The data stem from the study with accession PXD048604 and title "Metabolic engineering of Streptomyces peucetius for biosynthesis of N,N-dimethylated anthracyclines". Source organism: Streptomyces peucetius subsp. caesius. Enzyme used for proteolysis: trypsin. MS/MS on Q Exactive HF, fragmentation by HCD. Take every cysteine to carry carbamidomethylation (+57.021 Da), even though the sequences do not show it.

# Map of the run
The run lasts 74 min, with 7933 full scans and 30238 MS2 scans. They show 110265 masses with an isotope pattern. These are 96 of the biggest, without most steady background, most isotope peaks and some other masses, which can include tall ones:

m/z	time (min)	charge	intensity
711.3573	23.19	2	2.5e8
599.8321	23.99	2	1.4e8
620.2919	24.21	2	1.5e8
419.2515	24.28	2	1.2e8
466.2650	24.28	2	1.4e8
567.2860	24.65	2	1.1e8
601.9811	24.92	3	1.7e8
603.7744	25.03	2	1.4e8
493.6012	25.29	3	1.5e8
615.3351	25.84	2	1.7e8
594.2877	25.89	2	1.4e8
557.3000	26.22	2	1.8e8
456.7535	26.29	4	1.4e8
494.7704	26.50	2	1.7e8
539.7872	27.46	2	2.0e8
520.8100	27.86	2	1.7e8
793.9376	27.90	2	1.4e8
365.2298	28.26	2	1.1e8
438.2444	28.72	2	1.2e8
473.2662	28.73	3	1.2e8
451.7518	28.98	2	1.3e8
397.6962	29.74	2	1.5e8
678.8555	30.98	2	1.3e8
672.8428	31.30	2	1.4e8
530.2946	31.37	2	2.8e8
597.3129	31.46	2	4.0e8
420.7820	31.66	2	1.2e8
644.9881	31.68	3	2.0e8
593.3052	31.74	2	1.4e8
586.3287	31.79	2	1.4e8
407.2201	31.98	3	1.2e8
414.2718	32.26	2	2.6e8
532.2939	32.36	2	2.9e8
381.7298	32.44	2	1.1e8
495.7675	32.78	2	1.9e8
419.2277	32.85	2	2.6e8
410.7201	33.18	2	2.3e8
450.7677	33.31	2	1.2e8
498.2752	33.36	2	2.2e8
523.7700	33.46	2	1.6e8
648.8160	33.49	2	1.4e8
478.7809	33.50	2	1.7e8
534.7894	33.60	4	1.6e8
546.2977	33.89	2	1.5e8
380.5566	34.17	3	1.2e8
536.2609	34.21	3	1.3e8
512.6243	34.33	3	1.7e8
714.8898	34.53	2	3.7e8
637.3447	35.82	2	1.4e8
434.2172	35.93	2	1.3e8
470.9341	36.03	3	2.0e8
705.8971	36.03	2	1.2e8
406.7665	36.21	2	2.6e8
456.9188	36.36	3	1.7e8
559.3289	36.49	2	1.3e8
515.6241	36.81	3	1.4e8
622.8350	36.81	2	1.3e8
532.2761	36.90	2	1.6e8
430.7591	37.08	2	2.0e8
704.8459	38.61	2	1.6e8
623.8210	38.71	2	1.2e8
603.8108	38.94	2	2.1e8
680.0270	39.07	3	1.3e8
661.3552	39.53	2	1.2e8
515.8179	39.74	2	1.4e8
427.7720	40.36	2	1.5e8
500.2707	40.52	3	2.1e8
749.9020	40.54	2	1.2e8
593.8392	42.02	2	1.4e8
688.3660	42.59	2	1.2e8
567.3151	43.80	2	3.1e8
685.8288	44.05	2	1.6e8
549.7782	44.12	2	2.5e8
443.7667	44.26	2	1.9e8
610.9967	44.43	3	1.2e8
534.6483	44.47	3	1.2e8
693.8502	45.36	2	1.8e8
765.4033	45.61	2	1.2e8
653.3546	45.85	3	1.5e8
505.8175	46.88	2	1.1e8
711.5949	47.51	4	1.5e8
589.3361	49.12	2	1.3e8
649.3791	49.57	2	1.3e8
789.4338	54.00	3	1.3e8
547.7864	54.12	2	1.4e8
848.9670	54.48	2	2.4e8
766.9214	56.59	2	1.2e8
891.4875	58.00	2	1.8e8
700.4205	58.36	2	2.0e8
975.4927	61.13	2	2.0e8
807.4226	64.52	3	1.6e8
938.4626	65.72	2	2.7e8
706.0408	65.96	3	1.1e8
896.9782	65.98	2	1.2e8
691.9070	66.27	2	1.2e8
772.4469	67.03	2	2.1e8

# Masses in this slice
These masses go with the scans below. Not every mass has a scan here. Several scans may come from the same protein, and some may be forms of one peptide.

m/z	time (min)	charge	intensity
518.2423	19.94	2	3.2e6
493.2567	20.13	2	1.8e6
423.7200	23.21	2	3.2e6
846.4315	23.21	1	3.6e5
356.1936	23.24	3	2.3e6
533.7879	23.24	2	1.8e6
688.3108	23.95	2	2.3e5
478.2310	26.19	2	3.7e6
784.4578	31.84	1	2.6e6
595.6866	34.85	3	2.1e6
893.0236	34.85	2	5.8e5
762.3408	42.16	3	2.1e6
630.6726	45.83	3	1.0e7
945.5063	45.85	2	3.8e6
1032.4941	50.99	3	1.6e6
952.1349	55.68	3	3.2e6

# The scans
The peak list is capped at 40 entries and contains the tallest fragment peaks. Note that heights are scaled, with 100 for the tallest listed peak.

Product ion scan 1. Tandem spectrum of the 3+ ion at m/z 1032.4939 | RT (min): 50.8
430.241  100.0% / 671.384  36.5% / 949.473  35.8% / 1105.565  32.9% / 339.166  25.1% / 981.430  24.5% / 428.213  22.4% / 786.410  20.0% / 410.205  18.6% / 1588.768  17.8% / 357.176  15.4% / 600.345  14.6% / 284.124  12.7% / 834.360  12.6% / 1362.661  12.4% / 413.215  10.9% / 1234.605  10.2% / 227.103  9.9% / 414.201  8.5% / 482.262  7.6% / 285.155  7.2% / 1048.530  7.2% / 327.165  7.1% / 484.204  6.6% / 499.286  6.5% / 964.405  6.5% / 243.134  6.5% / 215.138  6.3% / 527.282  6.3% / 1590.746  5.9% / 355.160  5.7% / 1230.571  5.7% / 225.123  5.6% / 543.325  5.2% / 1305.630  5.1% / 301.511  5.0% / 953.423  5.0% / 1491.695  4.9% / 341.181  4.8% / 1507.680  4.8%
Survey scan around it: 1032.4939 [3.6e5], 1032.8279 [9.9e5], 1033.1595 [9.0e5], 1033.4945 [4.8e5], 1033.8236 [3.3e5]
Ions assigned: 430.24: y4 | 543.33: y5 +I | 600.35: y6 +G | 671.38: y7 +A | 786.41: y8 +D | 949.47: y9 +Y | 1048.53: y10 +V | 1105.57: y11 +G | 1234.61: y12 +E | 1305.63: y13 +A | 1362.66: y14 +G | 1491.70: y15 +E | 1588.77: y16 +P | 243.13: b2 +EL | 357.18: b3 +N | 428.21: b4 +A | 527.28: b5 +V | 413.22: y4-NH3 | 225.12: b2-H2O | 339.17: b3-H2O | 410.21: b4-H2O | 215.14: a2 | 499.29: a5 | 227.10: internal PE | 284.12: internal PEG | 285.16: internal NAV | 341.18: internal PDK | 355.16: internal PEGA | 484.20: internal PEGAE
Proposed peptides:
1. ELNAVPDKYTNDFPEGAEGVYDAGIPGTR	0.99

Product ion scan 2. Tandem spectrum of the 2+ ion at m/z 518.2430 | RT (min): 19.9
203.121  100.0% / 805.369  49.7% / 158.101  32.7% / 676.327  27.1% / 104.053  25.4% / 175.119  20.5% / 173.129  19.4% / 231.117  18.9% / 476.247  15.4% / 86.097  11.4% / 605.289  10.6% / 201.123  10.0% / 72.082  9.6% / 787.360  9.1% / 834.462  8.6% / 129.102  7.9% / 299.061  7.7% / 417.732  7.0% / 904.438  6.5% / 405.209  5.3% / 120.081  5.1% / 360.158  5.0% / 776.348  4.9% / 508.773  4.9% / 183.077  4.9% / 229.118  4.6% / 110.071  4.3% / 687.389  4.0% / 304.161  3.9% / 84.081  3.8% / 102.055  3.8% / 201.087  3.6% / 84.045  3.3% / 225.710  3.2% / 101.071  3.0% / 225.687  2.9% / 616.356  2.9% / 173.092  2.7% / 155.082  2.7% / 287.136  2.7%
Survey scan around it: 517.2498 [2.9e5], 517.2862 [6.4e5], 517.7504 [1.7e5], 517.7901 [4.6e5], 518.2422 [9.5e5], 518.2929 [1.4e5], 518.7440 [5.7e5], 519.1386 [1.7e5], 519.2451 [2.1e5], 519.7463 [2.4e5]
Ions assigned: 175.12: y1 +R | 304.16: y2 +E | 405.21: y3 +T | 476.25: y4 +A | 605.29: y5 +E | 676.33: y6 +A | 805.37: y7 +E | 904.44: y8 +V | 231.12: b2 +MV | 360.16: b3 +E | 287.14: y2-NH3 | 787.36: y7-H2O | 203.12: a2 | 155.08: internal AT-H2O | 173.09: internal AT | 183.08: internal EA-H2O | 201.09: internal EA | 201.12: internal VE-CO | 229.12: internal VE | 72.08: V immonium | 84.05: E-H2O immonium | 102.06: E immonium | 104.05: M immonium
Proposed peptides:
1. MVEAEATER	0.99

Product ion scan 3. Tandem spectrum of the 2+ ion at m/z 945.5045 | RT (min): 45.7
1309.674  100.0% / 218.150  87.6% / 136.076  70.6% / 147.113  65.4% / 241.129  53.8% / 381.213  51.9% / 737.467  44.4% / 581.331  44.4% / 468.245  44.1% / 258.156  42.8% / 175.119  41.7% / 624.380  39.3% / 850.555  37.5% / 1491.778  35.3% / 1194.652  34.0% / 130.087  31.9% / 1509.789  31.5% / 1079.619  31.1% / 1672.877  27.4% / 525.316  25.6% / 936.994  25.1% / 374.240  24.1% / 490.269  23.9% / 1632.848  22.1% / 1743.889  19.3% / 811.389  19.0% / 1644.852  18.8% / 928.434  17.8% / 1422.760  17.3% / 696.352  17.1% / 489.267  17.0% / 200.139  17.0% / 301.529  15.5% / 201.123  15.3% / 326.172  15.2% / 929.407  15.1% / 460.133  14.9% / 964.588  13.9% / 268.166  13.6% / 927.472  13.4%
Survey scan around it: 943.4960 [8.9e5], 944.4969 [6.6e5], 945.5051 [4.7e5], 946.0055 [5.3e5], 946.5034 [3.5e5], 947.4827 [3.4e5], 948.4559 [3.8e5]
Ions assigned: 147.11: y1 +K | 218.15: y2 +A | 381.21: y3 +Y | 468.25: y4 +S | 581.33: y5 +L | 696.35: y6 +D | 811.39: y7 +D | 1632.85: y15 | 258.16: b2 +TR | 525.32: b5 +PAV | 624.38: b6 +V | 737.47: b7 +L | 850.56: b8 +L | 964.59: b9 +N | 1079.62: b10 +D | 1194.65: b11 +D | 1309.67: b12 +D | 1422.76: b13 +L | 1509.79: b14 +S | 1743.89: b16 +YA | 130.09: y1-NH3 | 200.14: y2-H2O | 201.12: y2-NH3 | 241.13: b2-NH3 | 1491.78: b14-H2O | 936.99: parent-NH3(2+) | 268.17: internal PAV | 460.13: internal NDDD | 136.08: Y immonium
Proposed peptides:
1. TRPAVVLLNDDDLSYAK	0.99

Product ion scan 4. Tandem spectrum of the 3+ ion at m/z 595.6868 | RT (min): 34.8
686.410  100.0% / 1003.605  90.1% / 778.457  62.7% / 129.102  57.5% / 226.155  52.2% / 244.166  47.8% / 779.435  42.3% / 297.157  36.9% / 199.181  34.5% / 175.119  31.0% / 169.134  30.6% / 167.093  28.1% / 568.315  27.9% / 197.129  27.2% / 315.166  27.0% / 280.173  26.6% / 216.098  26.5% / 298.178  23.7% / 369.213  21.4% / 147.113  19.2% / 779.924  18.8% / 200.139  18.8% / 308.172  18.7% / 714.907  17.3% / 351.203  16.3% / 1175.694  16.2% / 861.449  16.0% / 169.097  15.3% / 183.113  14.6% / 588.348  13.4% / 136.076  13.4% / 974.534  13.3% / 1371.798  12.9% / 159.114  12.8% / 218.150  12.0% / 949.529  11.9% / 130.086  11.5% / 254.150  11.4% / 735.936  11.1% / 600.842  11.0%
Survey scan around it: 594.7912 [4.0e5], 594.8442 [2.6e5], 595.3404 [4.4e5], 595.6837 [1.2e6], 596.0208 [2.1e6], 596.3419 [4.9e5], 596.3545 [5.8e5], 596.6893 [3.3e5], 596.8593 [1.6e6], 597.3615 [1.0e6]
Ions assigned: 175.12: y1 +R | 568.32: y6 | 778.46: y8 +PL | 1003.61: y10 +PK | 1175.69: y12 +TA | 588.35: y12(2+) | 1371.80: y14 +PV | 686.41: y14(2+) | 735.94: y15(2+) +V | 315.17: b3 +VSQ | 169.10: b2-H2O | 297.16: b3-H2O | 159.11: a2 | 169.13: internal VP-CO | 197.13: internal VP | 216.10: internal SQ | 226.16: internal PK | 298.18: internal PVT | 369.21: internal PVTA
Proposed peptides:
1. VSQVPVTAPKPLPAGPAR	0.90

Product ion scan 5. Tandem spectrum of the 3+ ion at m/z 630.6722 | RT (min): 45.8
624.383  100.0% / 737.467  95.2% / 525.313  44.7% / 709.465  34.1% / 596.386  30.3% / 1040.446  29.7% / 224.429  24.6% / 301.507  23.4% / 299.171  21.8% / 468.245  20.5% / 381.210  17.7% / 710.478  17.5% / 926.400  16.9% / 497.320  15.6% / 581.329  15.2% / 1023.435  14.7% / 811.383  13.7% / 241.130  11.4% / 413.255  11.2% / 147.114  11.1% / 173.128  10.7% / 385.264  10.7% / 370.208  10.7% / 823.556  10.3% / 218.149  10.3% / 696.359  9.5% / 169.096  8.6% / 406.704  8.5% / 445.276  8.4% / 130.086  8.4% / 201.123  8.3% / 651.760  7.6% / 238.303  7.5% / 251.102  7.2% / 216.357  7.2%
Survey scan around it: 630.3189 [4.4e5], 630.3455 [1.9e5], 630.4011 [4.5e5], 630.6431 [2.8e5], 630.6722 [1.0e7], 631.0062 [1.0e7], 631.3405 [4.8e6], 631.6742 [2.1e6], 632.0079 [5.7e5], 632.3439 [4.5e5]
The same neutral mass as scan 3, in a different charge state and at about the same time. The peaks in common include that scan's b7, y1, y2, y3, y4, y5, y6 and y7.
Ions assigned: 147.11: y1 +K | 218.15: y2 +A | 381.21: y3 +Y | 468.25: y4 +S | 581.33: y5 +L | 696.36: y6 +D | 811.38: y7 +D | 926.40: y8 +D | 1040.45: y9 +N | 525.31: b5 | 624.38: b6 +V | 737.47: b7 +L | 130.09: y1-NH3 | 201.12: y2-NH3 | 1023.44: y9-NH3 | 241.13: b2-NH3 | 497.32: a5 | 596.39: a6 | 169.10: internal PA | 251.10: internal SY
Proposed peptides:
1. TRPAVVLLNDDDLSYAK	0.99

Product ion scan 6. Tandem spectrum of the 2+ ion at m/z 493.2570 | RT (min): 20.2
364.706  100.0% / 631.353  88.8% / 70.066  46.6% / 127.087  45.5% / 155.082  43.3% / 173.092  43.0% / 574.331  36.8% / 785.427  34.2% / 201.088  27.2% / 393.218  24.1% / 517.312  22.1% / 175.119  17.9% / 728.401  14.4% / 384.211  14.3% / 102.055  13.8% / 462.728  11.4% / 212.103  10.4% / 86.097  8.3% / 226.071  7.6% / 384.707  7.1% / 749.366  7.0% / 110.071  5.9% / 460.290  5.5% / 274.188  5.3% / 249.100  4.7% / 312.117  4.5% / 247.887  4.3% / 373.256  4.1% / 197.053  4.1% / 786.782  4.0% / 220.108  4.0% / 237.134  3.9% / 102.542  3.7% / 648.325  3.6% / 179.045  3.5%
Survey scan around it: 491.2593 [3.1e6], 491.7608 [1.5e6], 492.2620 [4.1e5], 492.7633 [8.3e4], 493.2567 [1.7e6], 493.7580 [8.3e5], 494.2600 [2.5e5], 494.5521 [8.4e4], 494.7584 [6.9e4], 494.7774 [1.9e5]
Ions assigned: 175.12: y1 +R | 274.19: y2 +V | 373.26: y3 +V | 460.29: y4 +S | 517.31: y5 +G | 574.33: y6 +G | 631.35: y7 +G | 728.40: y8 +P | 364.71: y8(2+) | 785.43: y9 +G | 393.22: y9(2+) | 201.09: b2 +AE | 384.21: y9-H2O(2+) | 384.71: y9-NH3(2+) | 173.09: a2 | 127.09: internal GP-CO | 155.08: internal GP | 212.10: internal GPG | 70.07: P immonium | 102.06: E immonium
Proposed peptides:
1. AEGPGGGSVVR	0.99

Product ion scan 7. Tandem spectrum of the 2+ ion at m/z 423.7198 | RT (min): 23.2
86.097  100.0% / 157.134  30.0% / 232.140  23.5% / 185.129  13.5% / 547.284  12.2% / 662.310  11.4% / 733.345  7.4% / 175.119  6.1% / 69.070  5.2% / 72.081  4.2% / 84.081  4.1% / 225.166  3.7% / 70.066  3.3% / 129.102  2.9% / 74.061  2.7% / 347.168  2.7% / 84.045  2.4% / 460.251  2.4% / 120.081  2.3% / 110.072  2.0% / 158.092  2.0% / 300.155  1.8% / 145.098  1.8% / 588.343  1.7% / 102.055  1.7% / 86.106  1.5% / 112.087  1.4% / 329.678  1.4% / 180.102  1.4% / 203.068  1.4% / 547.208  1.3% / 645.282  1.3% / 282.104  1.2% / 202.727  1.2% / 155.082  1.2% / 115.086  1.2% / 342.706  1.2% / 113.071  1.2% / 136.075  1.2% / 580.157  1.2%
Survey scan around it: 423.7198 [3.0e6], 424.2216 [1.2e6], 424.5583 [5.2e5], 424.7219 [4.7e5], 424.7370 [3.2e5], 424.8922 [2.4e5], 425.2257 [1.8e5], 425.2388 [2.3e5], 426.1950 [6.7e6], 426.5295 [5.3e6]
Ions assigned: 175.12: y1 +R | 232.14: y2 +G | 347.17: y3 +D | 460.25: y4 +L | 547.28: y5 +S | 662.31: y6 +D | 733.35: y7 +A | 185.13: b2 +IA | 300.16: b3 +D | 158.09: y1-NH3 | 645.28: y6-NH3 | 157.13: a2 | 203.07: internal DS | 86.10: L/I immonium | 112.09: R-NH3 immonium
Proposed peptides:
1. IADSLDGR	0.99

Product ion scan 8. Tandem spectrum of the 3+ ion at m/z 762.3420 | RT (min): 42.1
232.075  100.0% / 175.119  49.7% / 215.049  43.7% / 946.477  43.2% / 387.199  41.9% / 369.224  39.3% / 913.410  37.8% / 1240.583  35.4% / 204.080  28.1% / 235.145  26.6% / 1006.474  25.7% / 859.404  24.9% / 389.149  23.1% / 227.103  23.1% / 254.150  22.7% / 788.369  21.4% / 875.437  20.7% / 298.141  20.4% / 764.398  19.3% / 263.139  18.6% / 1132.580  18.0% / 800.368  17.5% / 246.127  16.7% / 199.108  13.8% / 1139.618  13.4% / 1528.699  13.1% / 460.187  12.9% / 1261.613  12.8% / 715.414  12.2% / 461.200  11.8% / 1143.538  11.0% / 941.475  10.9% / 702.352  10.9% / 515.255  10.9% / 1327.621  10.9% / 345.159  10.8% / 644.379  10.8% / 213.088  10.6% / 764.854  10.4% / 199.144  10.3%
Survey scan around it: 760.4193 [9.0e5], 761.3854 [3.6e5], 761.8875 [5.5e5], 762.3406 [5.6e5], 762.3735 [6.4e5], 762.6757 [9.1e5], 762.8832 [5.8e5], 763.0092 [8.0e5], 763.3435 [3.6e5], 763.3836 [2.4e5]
Ions assigned: 175.12: y1 +R | 387.20: y3 +PD | 515.26: y4 +Q | 788.37: y6 +SW | 859.40: y7 +A | 1006.47: y8 +F | 1143.54: y9 +H | 1240.58: y10 +P | 1327.62: y11 +S | 1528.70: y14 +GGS | 764.85: y14(2+) | 800.37: y15(2+) +A | 913.41: y17(2+) +PE | 232.08: b2 +AC | 345.16: b3 +L | 460.19: b4 +N[+0.9840] | 204.08: a2 | 199.11: internal PE-CO | 213.09: internal N[+0.9840]P | 227.10: internal PE | 298.14: internal PEA | 389.15: internal CLN[+0.9840]
Proposed peptides:
1. ACLN[+0.9840]PEAGGSSPHFASWQPDR	0.90

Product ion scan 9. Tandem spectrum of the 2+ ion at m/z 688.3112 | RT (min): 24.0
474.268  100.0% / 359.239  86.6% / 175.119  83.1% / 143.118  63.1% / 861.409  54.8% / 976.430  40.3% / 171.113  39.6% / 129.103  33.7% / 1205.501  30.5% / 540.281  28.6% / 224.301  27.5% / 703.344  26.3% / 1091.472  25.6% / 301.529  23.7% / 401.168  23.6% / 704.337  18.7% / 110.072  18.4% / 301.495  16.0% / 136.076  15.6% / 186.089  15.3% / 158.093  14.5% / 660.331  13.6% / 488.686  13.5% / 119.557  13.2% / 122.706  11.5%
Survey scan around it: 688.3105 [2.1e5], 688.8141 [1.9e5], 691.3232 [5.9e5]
Ions assigned: 175.12: y1 +R | 540.28: y4 +TTY | 703.34: y5 +Y | 861.41: y7 +GT | 976.43: y8 +D | 1091.47: y9 +D | 1205.50: y10 +N | 171.11: b2 +VA | 158.09: y1-NH3 | 143.12: a2 | 186.09: internal AN | 136.08: Y immonium
Proposed peptides:
1. VANDDGTYTTYR	0.99

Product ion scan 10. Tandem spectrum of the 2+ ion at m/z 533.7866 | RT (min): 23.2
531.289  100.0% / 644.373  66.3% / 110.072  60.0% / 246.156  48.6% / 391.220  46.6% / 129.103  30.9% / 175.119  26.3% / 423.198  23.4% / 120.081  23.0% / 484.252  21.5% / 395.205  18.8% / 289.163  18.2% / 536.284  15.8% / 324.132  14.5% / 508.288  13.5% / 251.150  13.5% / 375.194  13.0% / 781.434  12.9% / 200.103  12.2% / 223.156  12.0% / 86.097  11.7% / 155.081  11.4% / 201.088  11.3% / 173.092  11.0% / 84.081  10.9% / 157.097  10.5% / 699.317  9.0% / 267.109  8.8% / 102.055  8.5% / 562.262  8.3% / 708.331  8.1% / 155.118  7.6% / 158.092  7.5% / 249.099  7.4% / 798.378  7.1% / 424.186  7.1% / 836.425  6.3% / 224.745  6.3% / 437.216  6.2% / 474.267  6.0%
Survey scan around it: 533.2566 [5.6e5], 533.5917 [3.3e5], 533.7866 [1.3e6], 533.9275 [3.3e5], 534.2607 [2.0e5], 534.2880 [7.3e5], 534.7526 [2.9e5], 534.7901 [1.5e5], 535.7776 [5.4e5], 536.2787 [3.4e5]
Ions assigned: 175.12: y1 +R | 246.16: y2 +A | 474.27: y4 +VE | 531.29: y5 +G | 644.37: y6 +L | 781.43: y7 +H | 391.22: y7(2+) | 484.25: y9(2+) +GE | 157.10: b2 +VG | 423.20: b4 +EH | 536.28: b5 +L | 158.09: y1-NH3 | 129.10: a2 | 395.21: a4 | 508.29: a5 | 173.09: internal EA-CO | 201.09: internal EA | 223.16: internal HL-CO | 249.10: internal EH-H2O | 251.15: internal HL | 267.11: internal EH | 324.13: internal GEH | 437.22: internal GEHL | 86.10: L/I immonium | 102.06: E immonium | 110.07: H immonium
Proposed peptides:
1. VGEHLGVEAR	0.95

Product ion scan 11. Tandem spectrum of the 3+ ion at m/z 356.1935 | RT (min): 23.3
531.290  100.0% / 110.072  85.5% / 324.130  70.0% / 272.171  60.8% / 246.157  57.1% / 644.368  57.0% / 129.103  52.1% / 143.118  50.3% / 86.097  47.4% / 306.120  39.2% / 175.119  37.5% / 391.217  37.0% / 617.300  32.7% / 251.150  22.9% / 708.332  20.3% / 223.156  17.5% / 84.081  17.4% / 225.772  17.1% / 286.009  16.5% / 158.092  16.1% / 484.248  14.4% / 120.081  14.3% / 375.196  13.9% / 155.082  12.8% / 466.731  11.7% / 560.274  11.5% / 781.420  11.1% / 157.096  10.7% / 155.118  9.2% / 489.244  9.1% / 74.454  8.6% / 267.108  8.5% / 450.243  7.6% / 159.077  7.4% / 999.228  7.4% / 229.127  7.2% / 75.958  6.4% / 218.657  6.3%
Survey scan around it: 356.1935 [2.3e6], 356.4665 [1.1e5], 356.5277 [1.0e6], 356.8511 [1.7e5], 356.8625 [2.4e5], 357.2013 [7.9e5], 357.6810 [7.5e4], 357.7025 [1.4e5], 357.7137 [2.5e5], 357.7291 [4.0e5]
Same neutral mass as scan 10, in a different charge state and at about the same time. Recurring here: that scan's b2, y1, y2, y5, y6, y7, y7(2+) and y9(2+).
Ions assigned: 175.12: y1 +R | 246.16: y2 +A | 375.20: y3 +E | 531.29: y5 +GV | 644.37: y6 +L | 781.42: y7 +H | 391.22: y7(2+) | 484.25: y9(2+) +GE | 157.10: b2 +VG | 158.09: y1-NH3 | 229.13: y2-NH3 | 129.10: a2 | 223.16: internal HL-CO | 251.15: internal HL | 267.11: internal EH | 306.12: internal GEH-H2O | 324.13: internal GEH | 86.10: L/I immonium | 110.07: H immonium
Proposed peptides:
1. VGEHLGVEAR	0.98

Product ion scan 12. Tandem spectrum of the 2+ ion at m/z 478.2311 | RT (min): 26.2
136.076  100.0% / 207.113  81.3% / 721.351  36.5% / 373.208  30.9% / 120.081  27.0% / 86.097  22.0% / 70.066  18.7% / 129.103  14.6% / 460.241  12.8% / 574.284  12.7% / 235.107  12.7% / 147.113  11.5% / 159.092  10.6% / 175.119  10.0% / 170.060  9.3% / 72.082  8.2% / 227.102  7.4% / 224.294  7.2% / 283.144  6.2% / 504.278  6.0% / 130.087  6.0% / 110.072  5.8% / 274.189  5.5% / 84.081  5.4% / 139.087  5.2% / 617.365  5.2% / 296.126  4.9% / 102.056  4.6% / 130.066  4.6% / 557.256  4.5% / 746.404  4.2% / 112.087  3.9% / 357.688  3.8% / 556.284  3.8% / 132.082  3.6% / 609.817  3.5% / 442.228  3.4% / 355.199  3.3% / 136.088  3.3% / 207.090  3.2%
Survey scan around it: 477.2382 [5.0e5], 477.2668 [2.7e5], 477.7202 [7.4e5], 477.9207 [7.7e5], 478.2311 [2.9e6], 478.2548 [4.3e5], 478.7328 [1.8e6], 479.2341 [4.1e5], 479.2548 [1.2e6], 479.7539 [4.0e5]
Ions assigned: 147.11: y1 +K | 373.21: y3 +PE | 460.24: y4 +S | 574.28: y5 +N | 721.35: y6 +F | 235.11: b2 +AY | 129.10: y1-H2O | 130.09: y1-NH3 | 355.20: y3-H2O | 442.23: y4-H2O | 557.26: y5-NH3 | 207.11: a2 | 227.10: internal PE | 70.07: P immonium | 84.08: K-NH3 immonium | 102.06: E immonium | 120.08: F immonium | 136.08: Y immonium
Proposed peptides:
1. AYFNSPEK	0.99

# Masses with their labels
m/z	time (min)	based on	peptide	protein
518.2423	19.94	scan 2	MVEAEATER	-
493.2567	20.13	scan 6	AEGPGGGSVVR	-
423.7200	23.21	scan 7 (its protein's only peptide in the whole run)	IADSLDGR	SPOR domain-containing protein (A0ABY6IB07) (rests on one peptide)
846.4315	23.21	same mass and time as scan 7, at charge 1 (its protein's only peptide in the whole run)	IADSLDGR	SPOR domain-containing protein (A0ABY6IB07) (rests on one peptide)
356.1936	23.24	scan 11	VGEHLGVEAR	-
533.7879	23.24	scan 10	VGEHLGVEAR	-
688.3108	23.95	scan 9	VANDDGTYTTYR	-
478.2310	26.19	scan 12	AYFNSPEK	-
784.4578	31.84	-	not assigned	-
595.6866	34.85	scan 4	VSQVPVTAPKPLPAGPAR	-
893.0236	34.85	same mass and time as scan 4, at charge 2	VSQVPVTAPKPLPAGPAR	-
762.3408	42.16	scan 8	ACLN[+0.9840]PEAGGSSPHFASWQPDR	-
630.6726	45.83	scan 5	TRPAVVLLNDDDLSYAK	-
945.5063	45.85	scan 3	TRPAVVLLNDDDLSYAK	-
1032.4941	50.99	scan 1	ELNAVPDKYTNDFPEGAEGVYDAGIPGTR	-
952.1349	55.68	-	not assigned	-